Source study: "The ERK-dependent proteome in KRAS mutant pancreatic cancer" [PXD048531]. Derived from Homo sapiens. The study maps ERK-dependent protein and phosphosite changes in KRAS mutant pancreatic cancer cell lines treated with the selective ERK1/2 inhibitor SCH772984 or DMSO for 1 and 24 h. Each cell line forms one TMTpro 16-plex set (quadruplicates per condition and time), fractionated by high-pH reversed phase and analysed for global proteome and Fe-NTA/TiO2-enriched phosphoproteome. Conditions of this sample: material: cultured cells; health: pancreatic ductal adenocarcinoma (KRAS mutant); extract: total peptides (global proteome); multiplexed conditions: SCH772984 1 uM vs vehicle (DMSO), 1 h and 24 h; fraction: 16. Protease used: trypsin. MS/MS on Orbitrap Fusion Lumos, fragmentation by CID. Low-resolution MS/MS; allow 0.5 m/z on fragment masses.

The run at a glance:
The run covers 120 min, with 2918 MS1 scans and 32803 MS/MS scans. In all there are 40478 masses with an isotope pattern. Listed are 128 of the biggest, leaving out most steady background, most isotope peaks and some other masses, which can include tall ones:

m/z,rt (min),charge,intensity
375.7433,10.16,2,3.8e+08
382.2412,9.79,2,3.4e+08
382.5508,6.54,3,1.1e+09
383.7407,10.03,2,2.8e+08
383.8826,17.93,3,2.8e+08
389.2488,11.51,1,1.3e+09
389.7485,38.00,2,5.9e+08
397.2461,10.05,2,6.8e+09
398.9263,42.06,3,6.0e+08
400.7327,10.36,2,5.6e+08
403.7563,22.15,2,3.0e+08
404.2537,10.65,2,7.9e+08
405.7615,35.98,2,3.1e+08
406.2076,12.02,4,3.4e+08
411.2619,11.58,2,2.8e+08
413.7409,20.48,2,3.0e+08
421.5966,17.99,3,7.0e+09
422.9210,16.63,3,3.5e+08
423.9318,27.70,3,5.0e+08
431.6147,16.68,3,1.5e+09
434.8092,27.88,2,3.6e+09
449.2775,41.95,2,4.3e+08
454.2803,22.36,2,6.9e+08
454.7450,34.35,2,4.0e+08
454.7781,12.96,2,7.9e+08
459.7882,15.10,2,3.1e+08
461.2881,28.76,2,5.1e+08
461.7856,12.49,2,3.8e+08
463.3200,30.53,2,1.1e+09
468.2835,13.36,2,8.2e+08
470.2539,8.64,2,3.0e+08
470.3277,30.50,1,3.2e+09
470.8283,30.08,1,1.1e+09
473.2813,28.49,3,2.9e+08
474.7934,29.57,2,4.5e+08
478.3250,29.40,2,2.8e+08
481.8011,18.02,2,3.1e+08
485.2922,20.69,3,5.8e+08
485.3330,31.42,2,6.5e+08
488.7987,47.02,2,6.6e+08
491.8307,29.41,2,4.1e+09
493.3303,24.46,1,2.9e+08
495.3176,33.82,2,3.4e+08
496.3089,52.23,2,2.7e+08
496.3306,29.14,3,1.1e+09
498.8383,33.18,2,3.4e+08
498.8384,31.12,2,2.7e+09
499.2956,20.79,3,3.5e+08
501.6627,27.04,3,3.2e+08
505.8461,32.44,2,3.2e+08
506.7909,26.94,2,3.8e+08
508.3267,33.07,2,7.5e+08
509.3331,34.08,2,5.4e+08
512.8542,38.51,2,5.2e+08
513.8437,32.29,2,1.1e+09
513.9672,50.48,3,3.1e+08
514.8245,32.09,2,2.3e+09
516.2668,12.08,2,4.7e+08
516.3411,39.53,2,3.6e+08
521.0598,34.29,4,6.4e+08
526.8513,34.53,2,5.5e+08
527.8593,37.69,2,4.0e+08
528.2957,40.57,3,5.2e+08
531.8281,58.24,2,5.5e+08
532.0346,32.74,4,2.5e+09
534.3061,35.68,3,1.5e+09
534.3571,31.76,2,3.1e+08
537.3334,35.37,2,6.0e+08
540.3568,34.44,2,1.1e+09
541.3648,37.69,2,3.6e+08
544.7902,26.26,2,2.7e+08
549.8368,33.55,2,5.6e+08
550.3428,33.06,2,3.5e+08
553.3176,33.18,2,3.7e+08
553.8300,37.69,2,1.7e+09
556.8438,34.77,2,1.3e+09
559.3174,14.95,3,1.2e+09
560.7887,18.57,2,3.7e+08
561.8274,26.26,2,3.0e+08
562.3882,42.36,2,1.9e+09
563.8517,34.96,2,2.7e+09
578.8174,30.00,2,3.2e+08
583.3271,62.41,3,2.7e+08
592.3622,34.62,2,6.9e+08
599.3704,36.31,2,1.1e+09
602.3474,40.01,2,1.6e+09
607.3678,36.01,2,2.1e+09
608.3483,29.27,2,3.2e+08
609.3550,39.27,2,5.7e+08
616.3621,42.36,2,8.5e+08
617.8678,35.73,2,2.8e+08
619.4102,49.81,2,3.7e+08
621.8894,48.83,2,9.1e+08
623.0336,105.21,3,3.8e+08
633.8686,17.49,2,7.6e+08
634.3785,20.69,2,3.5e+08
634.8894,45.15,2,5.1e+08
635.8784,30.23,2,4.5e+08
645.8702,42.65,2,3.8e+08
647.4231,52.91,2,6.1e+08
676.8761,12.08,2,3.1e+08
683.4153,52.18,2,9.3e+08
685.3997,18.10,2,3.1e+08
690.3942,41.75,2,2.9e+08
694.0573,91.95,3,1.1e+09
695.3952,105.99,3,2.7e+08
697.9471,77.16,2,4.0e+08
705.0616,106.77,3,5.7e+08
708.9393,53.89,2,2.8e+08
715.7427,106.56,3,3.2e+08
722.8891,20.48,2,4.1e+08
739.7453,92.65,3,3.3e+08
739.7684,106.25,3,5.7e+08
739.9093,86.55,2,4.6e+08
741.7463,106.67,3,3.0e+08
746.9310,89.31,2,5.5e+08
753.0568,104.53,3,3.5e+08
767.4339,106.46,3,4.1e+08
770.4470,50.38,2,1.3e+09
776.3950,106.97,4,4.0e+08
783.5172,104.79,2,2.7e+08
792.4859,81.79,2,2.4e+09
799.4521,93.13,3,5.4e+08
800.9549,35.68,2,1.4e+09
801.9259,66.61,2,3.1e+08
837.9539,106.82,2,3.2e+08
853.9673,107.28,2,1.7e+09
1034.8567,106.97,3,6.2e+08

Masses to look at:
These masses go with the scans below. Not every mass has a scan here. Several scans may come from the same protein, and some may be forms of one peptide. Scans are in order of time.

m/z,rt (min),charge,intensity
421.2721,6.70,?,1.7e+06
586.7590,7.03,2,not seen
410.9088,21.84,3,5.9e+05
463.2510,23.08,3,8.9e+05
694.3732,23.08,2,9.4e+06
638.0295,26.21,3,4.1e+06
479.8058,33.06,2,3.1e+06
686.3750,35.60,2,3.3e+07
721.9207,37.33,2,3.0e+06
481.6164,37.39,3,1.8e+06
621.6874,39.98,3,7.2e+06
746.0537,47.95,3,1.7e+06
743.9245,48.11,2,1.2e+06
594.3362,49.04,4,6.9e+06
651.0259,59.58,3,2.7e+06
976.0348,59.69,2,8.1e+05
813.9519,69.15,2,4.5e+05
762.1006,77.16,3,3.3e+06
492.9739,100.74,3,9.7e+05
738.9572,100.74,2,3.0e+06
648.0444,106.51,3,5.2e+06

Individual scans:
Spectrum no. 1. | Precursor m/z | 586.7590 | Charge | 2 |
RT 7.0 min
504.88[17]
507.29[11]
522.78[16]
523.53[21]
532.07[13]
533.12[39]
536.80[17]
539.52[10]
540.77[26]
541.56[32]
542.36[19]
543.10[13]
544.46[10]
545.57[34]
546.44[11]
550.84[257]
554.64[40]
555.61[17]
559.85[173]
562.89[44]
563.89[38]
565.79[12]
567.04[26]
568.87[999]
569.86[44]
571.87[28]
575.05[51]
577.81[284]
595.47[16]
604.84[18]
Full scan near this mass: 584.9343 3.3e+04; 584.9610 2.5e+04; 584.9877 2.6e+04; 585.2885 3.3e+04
Suggested sequence: unidentified

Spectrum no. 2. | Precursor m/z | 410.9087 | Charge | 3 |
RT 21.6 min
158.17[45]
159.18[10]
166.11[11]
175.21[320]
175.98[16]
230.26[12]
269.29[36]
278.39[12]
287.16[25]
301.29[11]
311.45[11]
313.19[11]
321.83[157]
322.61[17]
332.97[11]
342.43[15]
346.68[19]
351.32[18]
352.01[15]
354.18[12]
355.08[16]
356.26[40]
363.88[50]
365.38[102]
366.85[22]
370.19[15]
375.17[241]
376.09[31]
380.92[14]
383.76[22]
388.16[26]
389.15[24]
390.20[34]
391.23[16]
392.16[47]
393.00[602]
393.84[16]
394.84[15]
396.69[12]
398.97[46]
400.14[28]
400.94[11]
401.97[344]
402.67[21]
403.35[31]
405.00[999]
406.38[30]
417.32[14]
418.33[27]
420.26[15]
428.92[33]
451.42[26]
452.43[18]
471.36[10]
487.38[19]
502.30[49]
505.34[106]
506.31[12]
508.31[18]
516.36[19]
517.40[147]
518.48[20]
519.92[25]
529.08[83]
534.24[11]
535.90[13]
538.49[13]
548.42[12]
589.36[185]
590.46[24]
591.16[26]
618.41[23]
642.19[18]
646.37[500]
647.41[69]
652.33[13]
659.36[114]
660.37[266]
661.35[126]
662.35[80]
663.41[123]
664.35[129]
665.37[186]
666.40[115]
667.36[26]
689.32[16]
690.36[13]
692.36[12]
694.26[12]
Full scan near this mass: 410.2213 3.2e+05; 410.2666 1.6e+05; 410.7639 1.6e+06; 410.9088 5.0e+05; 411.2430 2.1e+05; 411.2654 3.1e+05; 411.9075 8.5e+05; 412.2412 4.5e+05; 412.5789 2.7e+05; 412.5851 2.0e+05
Suggested sequence: (+304.21)-TVHSVIDR [99%]
From: Polypeptide N-acetylgalactosaminyltransferase 11 (GALNT11, Q8NCW6)
Fragment annotation: 175.21 [y1+], 321.83 [b3++], 363.88 [y6++], 365.38 [b4++], 403.35 [y3+], 405.00 [prec-H2O+++], 502.30 [y4+], 505.34 [b2+], 506.31 [b2+ 13C], 529.08 [b7++], 589.36 [y5+], 590.46 [y5+ 13C]

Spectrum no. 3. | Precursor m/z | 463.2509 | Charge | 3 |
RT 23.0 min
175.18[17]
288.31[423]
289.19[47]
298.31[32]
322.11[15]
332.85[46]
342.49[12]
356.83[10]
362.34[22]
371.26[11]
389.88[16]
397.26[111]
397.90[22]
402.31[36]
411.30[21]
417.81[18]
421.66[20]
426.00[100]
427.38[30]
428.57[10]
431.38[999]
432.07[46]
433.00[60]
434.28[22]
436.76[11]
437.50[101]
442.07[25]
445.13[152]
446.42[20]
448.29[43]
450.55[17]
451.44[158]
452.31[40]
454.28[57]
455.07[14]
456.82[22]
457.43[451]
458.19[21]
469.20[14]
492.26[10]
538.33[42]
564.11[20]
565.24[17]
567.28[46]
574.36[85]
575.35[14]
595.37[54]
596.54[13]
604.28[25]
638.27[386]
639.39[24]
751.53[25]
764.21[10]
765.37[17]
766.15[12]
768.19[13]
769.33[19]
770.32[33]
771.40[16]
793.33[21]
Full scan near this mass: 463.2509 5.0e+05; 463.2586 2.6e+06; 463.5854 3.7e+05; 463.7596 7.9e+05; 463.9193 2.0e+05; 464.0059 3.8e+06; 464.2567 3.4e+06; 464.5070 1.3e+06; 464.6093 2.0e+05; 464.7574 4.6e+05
Suggested sequence: (+304.21)-M(+15.99)DPEGSK(+304.21) [99%]
From: Glyoxalase domain-containing protein 4 (GLOD4, Q9HC38)
Fragment annotation: 298.31 [y3++], 397.26 [b4++], 411.30 [y5++], 426.00 [b5++], 434.28 [y1-NH3+], 451.44 [y1+], 457.43 [prec-H2O+++], 538.33 [y2+], 567.28 [b2+], 595.37 [y3+], 596.54 [y3+ 13C], 793.33 [b4+]

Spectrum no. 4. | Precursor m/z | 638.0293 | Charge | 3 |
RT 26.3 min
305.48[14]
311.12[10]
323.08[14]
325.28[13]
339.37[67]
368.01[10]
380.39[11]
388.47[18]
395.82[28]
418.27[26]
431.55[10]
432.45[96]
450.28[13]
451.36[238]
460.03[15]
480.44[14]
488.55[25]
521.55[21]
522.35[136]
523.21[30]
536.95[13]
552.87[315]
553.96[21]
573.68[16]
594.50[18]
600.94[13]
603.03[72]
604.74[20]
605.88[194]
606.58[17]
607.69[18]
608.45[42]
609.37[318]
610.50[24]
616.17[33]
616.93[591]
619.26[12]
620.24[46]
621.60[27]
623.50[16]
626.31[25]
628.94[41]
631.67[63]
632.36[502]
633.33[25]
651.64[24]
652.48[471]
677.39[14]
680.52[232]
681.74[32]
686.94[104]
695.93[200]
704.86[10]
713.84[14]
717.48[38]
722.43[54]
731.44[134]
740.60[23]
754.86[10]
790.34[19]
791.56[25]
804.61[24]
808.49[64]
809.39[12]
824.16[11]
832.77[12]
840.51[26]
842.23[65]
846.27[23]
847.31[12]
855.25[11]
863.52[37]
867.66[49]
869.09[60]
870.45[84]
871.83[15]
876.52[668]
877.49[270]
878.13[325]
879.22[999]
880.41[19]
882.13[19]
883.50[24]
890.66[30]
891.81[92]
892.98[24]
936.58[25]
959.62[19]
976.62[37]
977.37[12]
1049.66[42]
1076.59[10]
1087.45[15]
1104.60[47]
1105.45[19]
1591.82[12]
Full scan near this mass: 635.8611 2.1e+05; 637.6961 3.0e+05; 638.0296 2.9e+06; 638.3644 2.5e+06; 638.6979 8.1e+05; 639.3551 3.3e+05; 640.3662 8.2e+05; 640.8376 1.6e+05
Suggested sequence: (+304.21)-RSEGELQQASAK(+304.21) [99%]
From: Golgin subfamily A member 4 (GOLGA4, Q13439)
Fragment annotation: 339.37 [b3++], 432.45 [b5++], 451.36 [y1+], 522.35 [y2+], 523.21 [y2+ 13C], 552.87 [b7++], 609.37 [y3+], 610.50 [y3+ 13C], 616.93 [b8++], 632.36 [prec-H2O+++], 652.48 [b9++], 680.52 [y4+], 686.94 [b10-H2O++], 695.93 [b10++], 722.43 [b11-H2O++], 731.44 [b11++], 791.56 [y5-NH3+], 808.49 [y5+], 809.39 [y5+ 13C], 863.52 [b5+], 936.58 [y6+], 976.62 [b6+], 1049.66 [y7+], 1104.60 [b7+], 1105.45 [b7+ 13C]

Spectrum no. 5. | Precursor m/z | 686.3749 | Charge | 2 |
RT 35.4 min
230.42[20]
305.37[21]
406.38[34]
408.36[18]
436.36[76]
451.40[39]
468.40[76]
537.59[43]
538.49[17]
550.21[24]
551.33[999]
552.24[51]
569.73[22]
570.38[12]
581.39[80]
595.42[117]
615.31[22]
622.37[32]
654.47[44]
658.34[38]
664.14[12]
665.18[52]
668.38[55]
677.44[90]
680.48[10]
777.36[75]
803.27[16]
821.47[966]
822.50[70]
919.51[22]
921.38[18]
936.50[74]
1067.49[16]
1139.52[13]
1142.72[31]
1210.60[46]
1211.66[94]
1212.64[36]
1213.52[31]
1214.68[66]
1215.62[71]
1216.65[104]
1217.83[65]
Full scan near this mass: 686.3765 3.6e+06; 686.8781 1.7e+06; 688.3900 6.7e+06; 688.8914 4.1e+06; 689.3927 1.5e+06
Compared with scan 3, this peptide measures about 16.00 Da lighter. Recurring here: scan 3's y1+ and y3+. Moved by the same mass: that scan's b2+ to 551.33, b4+ to 777.36.
Suggested sequence: (+304.21)-MDPEGSK(+304.21) [98%]
From: Glyoxalase domain-containing protein 4 (GLOD4, Q9HC38)
Fragment annotation: 408.36 [a1+], 436.36 [b1+], 451.40 [y1+], 551.33 [b2+], 552.24 [b2+ 13C], 595.42 [y3+], 677.44 [prec-H2O++], 777.36 [b4+], 821.47 [y5+], 822.50 [y5+ 13C], 919.51 [y6-NH3+], 921.38 [b6+], 936.50 [y6+]

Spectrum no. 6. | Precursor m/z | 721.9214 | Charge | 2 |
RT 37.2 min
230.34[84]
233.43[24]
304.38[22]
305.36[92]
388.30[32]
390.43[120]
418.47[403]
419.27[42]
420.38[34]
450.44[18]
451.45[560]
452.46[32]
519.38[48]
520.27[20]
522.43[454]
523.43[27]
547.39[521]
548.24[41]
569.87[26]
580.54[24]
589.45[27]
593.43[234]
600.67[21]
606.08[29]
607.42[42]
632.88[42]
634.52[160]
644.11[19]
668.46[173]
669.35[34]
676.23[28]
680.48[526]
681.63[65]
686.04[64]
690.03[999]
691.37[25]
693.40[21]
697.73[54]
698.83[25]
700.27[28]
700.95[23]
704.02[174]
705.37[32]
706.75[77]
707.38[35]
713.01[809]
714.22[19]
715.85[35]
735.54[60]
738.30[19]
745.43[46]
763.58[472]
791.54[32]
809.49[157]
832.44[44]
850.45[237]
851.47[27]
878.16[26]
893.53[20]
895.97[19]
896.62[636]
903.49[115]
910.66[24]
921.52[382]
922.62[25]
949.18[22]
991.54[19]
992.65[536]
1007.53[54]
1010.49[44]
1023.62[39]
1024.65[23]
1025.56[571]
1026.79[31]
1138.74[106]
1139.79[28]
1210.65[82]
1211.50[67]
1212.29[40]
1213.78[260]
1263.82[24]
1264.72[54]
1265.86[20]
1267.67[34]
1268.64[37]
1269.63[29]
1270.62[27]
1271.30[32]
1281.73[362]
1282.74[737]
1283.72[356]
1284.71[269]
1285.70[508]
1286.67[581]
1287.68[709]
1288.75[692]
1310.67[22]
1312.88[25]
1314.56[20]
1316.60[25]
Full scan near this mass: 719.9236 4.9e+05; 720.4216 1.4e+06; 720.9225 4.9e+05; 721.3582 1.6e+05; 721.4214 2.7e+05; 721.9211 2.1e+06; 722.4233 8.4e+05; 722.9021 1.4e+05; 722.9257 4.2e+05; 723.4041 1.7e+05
Suggested sequence: (+304.21)-LESESAAK(+304.21) [99%]
From: Golgin subfamily A member 4 (GOLGA4, Q13439)
Fragment annotation: 390.43 [a1+], 418.47 [b1+], 451.45 [y1+], 452.46 [y1+ 13C], 519.38 [a2+], 522.43 [y2+], 523.43 [y2+ 13C], 547.39 [b2+], 548.24 [b2+ 13C], 593.43 [y3+], 634.52 [b3+], 680.48 [y4+], 681.63 [y4+ 13C], 713.01 [prec-H2O++], 745.43 [b4-H2O+], 763.58 [b4+], 791.54 [y5-H2O+], 809.49 [y5+], 832.44 [b5-H2O+], 850.45 [b5+], 851.47 [b5+ 13C], 896.62 [y6+], 903.49 [b6-H2O+], 921.52 [b6+], 922.62 [b6+ 13C], 992.65 [b7+], 1007.53 [y7-H2O+], 1025.56 [y7+]

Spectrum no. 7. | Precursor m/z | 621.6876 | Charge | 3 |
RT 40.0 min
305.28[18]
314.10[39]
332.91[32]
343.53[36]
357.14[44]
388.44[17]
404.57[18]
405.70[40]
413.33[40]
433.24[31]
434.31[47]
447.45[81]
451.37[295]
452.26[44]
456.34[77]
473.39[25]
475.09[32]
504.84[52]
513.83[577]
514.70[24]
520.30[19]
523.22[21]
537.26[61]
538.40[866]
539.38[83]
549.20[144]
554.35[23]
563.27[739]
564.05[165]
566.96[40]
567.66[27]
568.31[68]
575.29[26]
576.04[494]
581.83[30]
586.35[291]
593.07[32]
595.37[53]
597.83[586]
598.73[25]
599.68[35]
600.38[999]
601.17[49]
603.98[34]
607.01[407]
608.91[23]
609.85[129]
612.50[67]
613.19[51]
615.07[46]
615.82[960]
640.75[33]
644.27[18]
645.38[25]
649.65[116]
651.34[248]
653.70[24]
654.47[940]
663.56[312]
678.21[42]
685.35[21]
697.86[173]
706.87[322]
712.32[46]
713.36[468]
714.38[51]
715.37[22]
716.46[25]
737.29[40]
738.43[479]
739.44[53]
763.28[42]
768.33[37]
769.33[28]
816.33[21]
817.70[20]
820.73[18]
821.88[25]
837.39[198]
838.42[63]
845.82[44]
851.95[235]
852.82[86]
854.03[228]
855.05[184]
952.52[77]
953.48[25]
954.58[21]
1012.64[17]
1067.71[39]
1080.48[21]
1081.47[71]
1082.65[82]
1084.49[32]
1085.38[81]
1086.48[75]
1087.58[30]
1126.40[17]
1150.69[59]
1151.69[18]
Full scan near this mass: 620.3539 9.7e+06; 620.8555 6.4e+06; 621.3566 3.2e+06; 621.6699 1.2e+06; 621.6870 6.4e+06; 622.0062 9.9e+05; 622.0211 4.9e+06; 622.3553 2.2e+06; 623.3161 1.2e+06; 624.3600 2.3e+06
Suggested sequence: (+304.21)-EAAHPTDVSISK(+304.21) [99%]
From: Transforming acidic coiled-coil-containing protein 2 (TACC2, O95359)
Fragment annotation: 447.45 [b6-H2O++], 451.37 [y1+], 452.26 [y1+ 13C], 513.83 [b7++], 538.40 [y2+], 539.38 [y2+ 13C], 563.27 [b8++], 576.04 [y8++], 597.83 [b9-H2O++], 607.01 [b9++], 615.82 [prec-H2O+++], 651.34 [y3+], 654.47 [b10-H2O++], 663.56 [b10++], 697.86 [b11-H2O++], 706.87 [b11++], 713.36 [b4+], 714.38 [b4+ 13C], 738.43 [y4+], 739.44 [y4+ 13C], 837.39 [y5+], 838.42 [y5+ 13C], 952.52 [y6+], 953.48 [y6+ 13C], 1150.69 [y8+], 1151.69 [y8+ 13C]

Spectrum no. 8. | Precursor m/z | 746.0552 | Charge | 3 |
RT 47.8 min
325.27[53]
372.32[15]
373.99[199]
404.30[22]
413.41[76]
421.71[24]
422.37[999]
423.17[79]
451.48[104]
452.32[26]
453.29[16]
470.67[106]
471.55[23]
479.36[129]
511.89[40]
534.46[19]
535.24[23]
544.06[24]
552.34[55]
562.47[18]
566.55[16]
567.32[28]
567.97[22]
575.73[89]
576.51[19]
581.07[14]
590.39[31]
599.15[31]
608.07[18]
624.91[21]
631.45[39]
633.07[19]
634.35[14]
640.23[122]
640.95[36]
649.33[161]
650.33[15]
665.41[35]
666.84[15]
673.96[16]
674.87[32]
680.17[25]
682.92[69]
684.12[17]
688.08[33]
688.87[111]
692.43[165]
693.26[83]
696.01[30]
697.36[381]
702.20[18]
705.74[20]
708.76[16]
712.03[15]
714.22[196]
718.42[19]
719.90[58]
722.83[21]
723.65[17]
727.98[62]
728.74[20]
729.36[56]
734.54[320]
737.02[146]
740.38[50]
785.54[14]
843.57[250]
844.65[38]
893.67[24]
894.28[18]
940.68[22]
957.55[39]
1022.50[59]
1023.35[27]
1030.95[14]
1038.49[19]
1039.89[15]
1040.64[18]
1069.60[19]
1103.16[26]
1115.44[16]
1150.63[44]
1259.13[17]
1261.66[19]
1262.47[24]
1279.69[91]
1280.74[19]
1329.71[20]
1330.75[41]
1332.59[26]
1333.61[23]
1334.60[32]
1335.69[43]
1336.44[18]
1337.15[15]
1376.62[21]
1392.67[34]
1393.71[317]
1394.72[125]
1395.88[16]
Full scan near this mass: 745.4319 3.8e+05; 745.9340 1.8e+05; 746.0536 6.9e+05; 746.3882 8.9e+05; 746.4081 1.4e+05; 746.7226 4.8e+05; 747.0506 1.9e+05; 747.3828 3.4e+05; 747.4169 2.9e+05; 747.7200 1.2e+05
Suggested sequence: (+304.21)-SSWDNQQENPPPTK(+304.21) [99%]
From: Transforming acidic coiled-coil-containing protein 2 (TACC2, O95359)
Fragment annotation: 325.27 [y3++], 373.99 [y4++], 422.37 [y5++], 451.48 [y1+], 452.32 [y1+ 13C], 479.36 [b2+], 544.06 [y7++], 575.73 [b7++], 640.23 [b8++], 649.33 [y3+], 650.33 [y3+ 13C], 665.41 [b3+], 697.36 [b9++], 737.02 [b10-H2O++], 843.57 [y5+], 844.65 [y5+ 13C], 893.67 [b13++], 940.68 [y6-NH3+], 957.55 [y6+], 1022.50 [b6+], 1023.35 [b6+ 13C], 1150.63 [b7+], 1279.69 [b8+], 1280.74 [b8+ 13C], 1393.71 [b9+], 1394.72 [b9+ 13C]

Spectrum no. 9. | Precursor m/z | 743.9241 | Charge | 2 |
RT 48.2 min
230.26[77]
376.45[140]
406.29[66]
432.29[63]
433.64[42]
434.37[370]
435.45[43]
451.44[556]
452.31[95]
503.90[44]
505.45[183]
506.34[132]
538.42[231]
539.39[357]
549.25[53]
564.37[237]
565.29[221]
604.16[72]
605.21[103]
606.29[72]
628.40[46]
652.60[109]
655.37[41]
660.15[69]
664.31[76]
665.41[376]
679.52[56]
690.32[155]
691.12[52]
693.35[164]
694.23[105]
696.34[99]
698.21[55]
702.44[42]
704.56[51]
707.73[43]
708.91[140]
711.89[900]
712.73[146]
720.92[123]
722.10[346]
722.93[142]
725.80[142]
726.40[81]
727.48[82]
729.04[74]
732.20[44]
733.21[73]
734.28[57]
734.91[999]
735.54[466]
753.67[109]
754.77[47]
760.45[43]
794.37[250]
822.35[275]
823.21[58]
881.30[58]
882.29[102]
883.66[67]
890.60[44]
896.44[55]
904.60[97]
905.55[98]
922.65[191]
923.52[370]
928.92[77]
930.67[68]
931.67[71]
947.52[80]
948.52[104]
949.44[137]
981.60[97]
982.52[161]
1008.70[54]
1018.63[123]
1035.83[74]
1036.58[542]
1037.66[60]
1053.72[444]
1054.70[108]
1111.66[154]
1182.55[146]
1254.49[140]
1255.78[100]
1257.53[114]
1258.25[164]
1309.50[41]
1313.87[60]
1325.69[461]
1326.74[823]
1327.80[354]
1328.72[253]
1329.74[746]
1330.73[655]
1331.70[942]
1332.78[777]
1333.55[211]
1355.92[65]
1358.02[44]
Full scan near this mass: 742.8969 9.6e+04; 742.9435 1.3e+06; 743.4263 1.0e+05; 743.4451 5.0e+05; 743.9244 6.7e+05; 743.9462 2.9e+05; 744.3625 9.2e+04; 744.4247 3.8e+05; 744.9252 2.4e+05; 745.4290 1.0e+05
Suggested sequence: (+304.21)-EMQETLK(+304.21) [99%]
From: Golgin subfamily A member 4 (GOLGA4, Q13439)
Fragment annotation: 406.29 [a1+], 434.37 [b1+], 435.45 [b1+ 13C], 451.44 [y1+], 452.31 [y1+ 13C], 564.37 [y2+], 665.41 [y3+ or a3+], 693.35 [b3+], 734.91 [prec-H2O++], 794.37 [y4+], 822.35 [b4+], 823.21 [b4+ 13C], 904.60 [y5-H2O+], 905.55 [y5-NH3+ or b5-H2O+], 922.65 [y5+], 923.52 [b5+], 1018.63 [b6-H2O+], 1036.58 [b6+], 1037.66 [b6+ 13C], 1053.72 [y6+], 1054.70 [y6+ 13C]

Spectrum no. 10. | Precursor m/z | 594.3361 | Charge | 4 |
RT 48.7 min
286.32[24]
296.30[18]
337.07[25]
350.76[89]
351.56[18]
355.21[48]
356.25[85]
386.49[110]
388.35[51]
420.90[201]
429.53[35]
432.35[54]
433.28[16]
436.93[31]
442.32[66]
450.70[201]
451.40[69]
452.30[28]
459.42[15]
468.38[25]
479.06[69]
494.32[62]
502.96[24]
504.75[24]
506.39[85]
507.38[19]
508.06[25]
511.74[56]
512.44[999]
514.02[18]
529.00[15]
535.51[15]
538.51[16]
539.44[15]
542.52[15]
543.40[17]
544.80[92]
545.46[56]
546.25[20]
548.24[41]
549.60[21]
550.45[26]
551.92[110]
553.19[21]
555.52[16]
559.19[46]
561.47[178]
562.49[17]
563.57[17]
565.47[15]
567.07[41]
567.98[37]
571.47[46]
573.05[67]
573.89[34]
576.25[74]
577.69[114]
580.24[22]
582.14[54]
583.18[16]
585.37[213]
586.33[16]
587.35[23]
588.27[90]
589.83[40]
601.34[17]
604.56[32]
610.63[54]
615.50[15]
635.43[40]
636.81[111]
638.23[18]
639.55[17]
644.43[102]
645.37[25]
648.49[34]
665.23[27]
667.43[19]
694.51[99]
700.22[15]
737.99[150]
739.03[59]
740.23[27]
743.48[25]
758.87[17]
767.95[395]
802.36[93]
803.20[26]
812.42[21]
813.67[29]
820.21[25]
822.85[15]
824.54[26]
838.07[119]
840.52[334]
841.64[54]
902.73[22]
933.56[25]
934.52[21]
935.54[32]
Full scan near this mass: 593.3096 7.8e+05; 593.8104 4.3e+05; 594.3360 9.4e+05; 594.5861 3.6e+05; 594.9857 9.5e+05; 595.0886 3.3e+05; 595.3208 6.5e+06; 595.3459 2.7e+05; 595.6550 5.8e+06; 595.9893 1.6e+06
Suggested sequence: (+304.21)-HEEAESDK(+304.21)PVVIGSIR [99%]
From: Beta/gamma crystallin domain-containing protein 1 (CRYBG1, Q9Y4K1)
Fragment annotation: 350.76 [b3++], 386.49 [b4++], 420.90 [y8++], 432.35 [y4+], 433.28 [y4+ 13C], 442.32 [b1+], 450.70 [b5++], 512.44 [b8+++], 544.80 [b9+++], 545.46 [y5+], 551.92 [b7++], 577.69 [b10+++], 636.81 [y9++], 644.43 [y6+], 645.37 [y6+ 13C], 694.51 [y10++], 737.99 [y11++], 743.48 [y7+], 767.95 [b8++], 802.36 [y12++], 838.07 [y13++], 840.52 [y8+], 841.64 [y8+ 13C]

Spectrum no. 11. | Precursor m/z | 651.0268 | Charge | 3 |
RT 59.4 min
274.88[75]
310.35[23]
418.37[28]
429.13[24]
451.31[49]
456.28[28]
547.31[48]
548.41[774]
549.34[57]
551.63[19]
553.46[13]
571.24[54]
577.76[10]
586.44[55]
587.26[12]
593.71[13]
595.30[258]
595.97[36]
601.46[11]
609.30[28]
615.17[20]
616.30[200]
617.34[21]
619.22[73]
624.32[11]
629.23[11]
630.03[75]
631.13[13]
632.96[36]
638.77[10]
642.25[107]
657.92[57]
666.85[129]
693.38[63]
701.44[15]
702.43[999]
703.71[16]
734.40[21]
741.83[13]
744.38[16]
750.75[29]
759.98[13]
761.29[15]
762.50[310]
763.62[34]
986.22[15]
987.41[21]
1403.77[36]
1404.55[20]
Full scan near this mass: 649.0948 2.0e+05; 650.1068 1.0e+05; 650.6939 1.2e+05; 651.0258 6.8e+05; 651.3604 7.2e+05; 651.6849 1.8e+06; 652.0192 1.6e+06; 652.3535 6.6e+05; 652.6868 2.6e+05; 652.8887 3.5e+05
Suggested sequence: (+304.21)-IGSSLPQDDDAPK(+304.21) [99%]
From: Transforming acidic coiled-coil-containing protein 2 (TACC2, O95359)
Fragment annotation: 274.88 [y2++], 310.35 [y3++], 418.37 [b1+], 451.31 [y1+], 548.41 [y2+], 549.34 [y2+ 13C], 586.44 [y8-H2O++], 595.30 [y8++], 609.30 [b9++], 657.92 [b10-H2O++], 666.85 [b10++], 693.38 [b11-H2O++], 702.43 [b11++], 734.40 [y4+], 762.50 [b5+], 763.62 [b5+ 13C], 1403.77 [b11+]

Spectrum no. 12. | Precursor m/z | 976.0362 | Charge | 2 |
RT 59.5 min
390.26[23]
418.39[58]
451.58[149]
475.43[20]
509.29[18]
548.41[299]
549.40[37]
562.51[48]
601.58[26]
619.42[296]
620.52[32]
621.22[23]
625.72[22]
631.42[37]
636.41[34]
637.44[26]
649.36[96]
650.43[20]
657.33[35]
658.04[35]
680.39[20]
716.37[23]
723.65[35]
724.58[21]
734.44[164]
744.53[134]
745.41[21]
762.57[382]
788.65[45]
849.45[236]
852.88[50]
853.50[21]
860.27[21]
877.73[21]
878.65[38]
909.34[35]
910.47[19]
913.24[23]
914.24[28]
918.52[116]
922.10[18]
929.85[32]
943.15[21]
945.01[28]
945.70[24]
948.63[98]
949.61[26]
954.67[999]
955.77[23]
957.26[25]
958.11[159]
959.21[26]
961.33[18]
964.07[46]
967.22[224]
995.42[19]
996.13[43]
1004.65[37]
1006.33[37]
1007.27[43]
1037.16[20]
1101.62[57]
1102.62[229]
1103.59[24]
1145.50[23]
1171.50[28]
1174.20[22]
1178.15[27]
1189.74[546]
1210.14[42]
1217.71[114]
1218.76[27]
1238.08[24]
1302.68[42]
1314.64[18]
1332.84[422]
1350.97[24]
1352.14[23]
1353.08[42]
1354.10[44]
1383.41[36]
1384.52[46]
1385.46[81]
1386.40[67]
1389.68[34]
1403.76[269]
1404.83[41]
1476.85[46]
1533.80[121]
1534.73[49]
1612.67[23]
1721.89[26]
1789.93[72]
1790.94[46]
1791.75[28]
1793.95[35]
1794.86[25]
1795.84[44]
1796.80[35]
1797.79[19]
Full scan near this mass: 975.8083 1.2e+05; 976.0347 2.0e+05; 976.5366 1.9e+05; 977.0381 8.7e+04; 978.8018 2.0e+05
The same neutral mass as scan 11, in a different charge state and at about the same time. Recurring here: that scan's b1+, b5+, b11+, y2+ and y4+.
Suggested sequence: (+304.21)-IGSSLPQDDDAPK(+304.21) [99%]
From: Transforming acidic coiled-coil-containing protein 2 (TACC2, O95359)
Fragment annotation: 390.26 [a1+], 418.39 [b1+], 475.43 [b2+], 548.41 [y2+], 549.40 [y2+ 13C], 562.51 [b3+], 619.42 [y3+], 620.52 [y3+ 13C], 631.42 [b4-H2O+], 649.36 [b4+], 650.43 [b4+ 13C], 716.37 [y4-H2O+], 734.44 [y4+], 744.53 [b5-H2O+], 745.41 [b5-H2O+ 13C], 762.57 [b5+], 849.45 [y5+], 967.22 [prec-H2O++], 1102.62 [b8+], 1103.59 [b8+ 13C], 1189.74 [y8+], 1217.71 [b9+], 1218.76 [b9+ 13C], 1302.68 [y9+], 1314.64 [b10-H2O+], 1332.84 [b10+], 1389.68 [y10+], 1403.76 [b11+], 1404.83 [b11+ 13C], 1476.85 [y11+], 1533.80 [y12+], 1534.73 [y12+ 13C]

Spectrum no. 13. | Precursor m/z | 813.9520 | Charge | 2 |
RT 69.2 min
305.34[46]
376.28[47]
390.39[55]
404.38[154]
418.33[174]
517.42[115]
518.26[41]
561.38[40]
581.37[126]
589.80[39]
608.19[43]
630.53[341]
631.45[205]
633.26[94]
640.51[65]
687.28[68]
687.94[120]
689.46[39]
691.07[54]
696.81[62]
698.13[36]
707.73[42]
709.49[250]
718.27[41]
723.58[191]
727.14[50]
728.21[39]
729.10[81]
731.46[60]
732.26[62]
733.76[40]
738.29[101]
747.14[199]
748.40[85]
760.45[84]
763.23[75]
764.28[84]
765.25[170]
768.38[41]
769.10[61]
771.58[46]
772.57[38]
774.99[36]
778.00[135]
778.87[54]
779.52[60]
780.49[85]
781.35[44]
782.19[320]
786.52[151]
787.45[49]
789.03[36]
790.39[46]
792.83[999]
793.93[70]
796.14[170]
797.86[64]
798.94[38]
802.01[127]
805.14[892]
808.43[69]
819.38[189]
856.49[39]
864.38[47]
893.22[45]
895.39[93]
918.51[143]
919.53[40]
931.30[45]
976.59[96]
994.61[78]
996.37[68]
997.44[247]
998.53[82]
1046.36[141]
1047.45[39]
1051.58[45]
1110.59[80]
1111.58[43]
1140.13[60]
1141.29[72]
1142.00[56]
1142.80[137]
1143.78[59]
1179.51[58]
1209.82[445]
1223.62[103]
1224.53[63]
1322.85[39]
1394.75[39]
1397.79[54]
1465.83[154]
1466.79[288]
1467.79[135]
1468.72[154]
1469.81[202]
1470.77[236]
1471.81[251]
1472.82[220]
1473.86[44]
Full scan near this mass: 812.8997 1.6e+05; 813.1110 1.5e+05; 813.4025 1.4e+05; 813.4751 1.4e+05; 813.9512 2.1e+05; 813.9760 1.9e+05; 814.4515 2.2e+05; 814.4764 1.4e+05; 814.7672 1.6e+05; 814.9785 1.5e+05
Suggested sequence: (+304.21)-LYQVSVGQC(+57.02)LR [99%]
From: Polypeptide N-acetylgalactosaminyltransferase 11 (GALNT11, Q8NCW6)
Fragment annotation: 390.39 [a1+], 418.33 [b1+], 581.37 [b2+], 633.26 [y5+], 709.49 [b3+], 780.49 [a4+], 790.39 [b4-H2O+], 805.14 [prec-H2O++], 808.43 [b4+], 819.38 [y7+], 895.39 [b5+], 918.51 [y8+], 919.53 [y8+ 13C], 976.59 [b6-H2O+], 994.61 [b6+], 1046.36 [y9+], 1047.45 [y9+ 13C], 1051.58 [b7+], 1209.82 [y10+], 1322.85 [b9-NH3+]

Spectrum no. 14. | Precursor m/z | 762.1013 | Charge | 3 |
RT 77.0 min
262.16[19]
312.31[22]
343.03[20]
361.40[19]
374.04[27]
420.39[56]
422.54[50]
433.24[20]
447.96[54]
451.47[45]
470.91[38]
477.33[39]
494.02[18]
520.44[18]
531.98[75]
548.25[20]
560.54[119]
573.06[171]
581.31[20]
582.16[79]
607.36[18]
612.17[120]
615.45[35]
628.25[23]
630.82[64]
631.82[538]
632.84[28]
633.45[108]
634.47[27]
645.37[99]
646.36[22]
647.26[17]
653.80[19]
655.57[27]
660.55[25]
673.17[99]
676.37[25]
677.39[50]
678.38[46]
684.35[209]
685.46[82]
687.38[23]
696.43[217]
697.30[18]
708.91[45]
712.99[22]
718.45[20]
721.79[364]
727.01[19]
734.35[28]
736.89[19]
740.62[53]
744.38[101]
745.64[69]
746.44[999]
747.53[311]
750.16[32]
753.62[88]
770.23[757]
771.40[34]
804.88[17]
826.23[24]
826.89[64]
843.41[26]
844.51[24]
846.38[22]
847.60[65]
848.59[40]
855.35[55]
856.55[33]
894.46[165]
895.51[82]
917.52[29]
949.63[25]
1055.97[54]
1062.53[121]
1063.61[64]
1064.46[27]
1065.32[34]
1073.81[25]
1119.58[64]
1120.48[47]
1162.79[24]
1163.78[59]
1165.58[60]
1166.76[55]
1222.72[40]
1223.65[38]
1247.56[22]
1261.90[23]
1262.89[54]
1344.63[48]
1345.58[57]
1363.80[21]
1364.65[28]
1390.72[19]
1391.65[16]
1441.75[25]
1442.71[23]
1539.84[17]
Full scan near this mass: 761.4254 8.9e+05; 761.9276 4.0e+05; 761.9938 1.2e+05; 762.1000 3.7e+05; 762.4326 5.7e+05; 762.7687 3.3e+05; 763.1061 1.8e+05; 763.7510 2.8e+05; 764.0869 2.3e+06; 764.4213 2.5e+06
Suggested sequence: (+304.21)-QSILPPPQGPAPIPFQHR [99%]
From: Epidermal growth factor receptor kinase substrate 8-like protein 2 (EPS8L2, Q9H6S3)
Fragment annotation: 433.24 [b1+], 531.98 [y9++], 560.54 [y10++], 612.17 [b9++ or y17-H2O+++], 633.45 [b3+], 634.47 [b3+ 13C], 660.55 [b10++], 673.17 [y12++], 684.35 [y5+], 685.46 [y5+ 13C], 721.79 [y13++], 744.38 [b12++], 746.44 [b4+], 747.53 [b4+ 13C], 770.23 [y14++], 843.41 [b5+], 894.46 [y7+], 895.51 [y7+ 13C], 1062.53 [y9+], 1063.61 [y9+ 13C], 1119.58 [y10+], 1120.48 [y10+ 13C], 1165.58 [b8+], 1166.76 [b8+ 13C], 1222.72 [b9+], 1223.65 [b9+ 13C], 1247.56 [y11+], 1344.63 [y12+], 1390.72 [b11+], 1391.65 [b11+ 13C], 1441.75 [y13+], 1442.71 [y13+ 13C]

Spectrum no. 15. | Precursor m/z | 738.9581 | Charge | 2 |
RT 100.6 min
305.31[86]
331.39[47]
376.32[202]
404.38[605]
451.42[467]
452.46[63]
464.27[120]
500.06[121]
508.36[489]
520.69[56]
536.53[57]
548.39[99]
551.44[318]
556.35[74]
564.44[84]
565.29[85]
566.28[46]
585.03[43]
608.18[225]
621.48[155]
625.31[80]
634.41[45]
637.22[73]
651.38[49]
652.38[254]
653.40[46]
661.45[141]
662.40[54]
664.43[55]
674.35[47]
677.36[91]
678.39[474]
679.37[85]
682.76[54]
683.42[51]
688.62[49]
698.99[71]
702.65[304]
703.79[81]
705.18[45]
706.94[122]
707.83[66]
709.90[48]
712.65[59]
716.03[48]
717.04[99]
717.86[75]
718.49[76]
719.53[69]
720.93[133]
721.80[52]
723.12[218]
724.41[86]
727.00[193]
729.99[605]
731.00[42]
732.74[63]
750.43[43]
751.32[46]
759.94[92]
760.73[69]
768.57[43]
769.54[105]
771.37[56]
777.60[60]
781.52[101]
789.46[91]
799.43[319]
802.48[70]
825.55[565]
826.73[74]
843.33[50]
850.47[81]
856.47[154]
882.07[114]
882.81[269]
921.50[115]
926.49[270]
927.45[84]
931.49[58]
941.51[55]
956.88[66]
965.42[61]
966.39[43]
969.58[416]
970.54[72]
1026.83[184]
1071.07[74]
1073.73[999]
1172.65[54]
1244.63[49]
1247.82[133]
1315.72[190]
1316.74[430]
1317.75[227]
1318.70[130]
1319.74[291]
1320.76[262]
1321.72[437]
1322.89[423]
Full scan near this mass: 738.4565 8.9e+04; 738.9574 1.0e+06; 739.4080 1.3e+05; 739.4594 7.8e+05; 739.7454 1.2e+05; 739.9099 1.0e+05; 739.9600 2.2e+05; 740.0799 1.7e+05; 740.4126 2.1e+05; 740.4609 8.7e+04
Suggested sequence: (+304.21)-VFTFGLGK(+304.21) [99%]
From: Beta/gamma crystallin domain-containing protein 1 (CRYBG1, Q9Y4K1)
Fragment annotation: 376.32 [a1+], 404.38 [b1+], 451.42 [y1+], 452.46 [y1+ 13C], 508.36 [y2+], 551.44 [b2+], 621.48 [y3+], 634.41 [b3-H2O+], 652.38 [b3+], 653.40 [b3+ 13C], 661.45 [y4-NH3+], 662.40 [y4-NH3+ 13C], 678.39 [y4+], 679.37 [y4+ 13C], 729.99 [prec-H2O++], 781.52 [b4-H2O+], 799.43 [b4+], 825.55 [y5+], 826.73 [y5+ 13C], 856.47 [b5+], 926.49 [y6+], 927.45 [y6+ 13C], 969.58 [b6+], 970.54 [b6+ 13C], 1073.73 [y7+]

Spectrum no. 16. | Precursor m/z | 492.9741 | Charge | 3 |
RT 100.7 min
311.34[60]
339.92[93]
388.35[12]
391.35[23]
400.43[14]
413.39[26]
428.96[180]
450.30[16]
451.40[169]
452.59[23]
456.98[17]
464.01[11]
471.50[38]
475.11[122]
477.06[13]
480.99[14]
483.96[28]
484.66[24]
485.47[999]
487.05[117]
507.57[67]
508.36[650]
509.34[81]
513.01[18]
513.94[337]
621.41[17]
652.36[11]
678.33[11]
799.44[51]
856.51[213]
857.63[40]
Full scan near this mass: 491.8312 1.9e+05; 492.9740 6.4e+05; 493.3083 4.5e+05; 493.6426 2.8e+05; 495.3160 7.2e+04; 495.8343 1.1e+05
The same neutral mass as scan 15, in a different charge state and at about the same time. Shared peaks include scan 15's b4+, b5+, y1+ and y2+.
Suggested sequence: (+304.21)-VFTFGLGK(+304.21) [99%]
From: Beta/gamma crystallin domain-containing protein 1 (CRYBG1, Q9Y4K1)
Fragment annotation: 311.34 [y3++], 339.92 [y4++], 391.35 [b4-H2O++], 413.39 [y5++], 428.96 [b5++], 451.40 [y1+], 452.59 [y1+ 13C], 485.47 [b6++], 487.05 [prec-H2O+++], 508.36 [y2+], 509.34 [y2+ 13C], 513.94 [b7++], 799.44 [b4+], 856.51 [b5+], 857.63 [b5+ 13C]

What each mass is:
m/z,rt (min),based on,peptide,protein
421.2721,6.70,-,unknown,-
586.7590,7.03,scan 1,unknown,-
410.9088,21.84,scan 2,(+304.21)-TVHSVIDR,GALNT11
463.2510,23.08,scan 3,(+304.21)-M(+15.99)DPEGSK(+304.21),GLOD4
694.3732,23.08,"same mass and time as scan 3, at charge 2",(+304.21)-M(+15.99)DPEGSK(+304.21),GLOD4
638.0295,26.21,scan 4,(+304.21)-RSEGELQQASAK(+304.21),GOLGA4
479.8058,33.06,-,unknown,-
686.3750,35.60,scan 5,(+304.21)-MDPEGSK(+304.21),GLOD4
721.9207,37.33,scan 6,(+304.21)-LESESAAK(+304.21),GOLGA4
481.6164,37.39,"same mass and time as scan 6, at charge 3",(+304.21)-LESESAAK(+304.21),GOLGA4
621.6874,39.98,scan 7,(+304.21)-EAAHPTDVSISK(+304.21),TACC2
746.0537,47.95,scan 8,(+304.21)-SSWDNQQENPPPTK(+304.21),TACC2
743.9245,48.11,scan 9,(+304.21)-EMQETLK(+304.21),GOLGA4
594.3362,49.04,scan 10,(+304.21)-HEEAESDK(+304.21)PVVIGSIR,CRYBG1
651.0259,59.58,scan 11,(+304.21)-IGSSLPQDDDAPK(+304.21),TACC2
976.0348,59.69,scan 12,(+304.21)-IGSSLPQDDDAPK(+304.21),TACC2
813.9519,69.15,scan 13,(+304.21)-LYQVSVGQC(+57.02)LR,GALNT11
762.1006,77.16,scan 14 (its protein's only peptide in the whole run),(+304.21)-QSILPPPQGPAPIPFQHR,EPS8L2 (rests on one peptide)
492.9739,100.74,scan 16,(+304.21)-VFTFGLGK(+304.21),CRYBG1
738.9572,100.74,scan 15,(+304.21)-VFTFGLGK(+304.21),CRYBG1
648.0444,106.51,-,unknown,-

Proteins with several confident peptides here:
- Scans 2 and 13: 2 peptides of Polypeptide N-acetylgalactosaminyltransferase 11 (GALNT11, Q8NCW6). These scans cover residues 170-177 and 570-580 of its 608 residues.
- Scans 4, 6 and 9: 3 peptides of Golgin subfamily A member 4 (GOLGA4, Q13439). These scans cover residues 788-799, 965-971 and 1629-1636 of its 2230 residues.
- Scans 7, 8, 11 and 12: 3 peptides of Transforming acidic coiled-coil-containing protein 2 (TACC2, O95359). These scans cover residues 2274-2287, 2531-2543 and 2711-2722 of its 2948 residues.
- Scans 10, 15 and 16: 2 peptides of Beta/gamma crystallin domain-containing protein 1 (CRYBG1, Q9Y4K1). These scans cover residues 1156-1163 and 1507-1522 of its 2131 residues.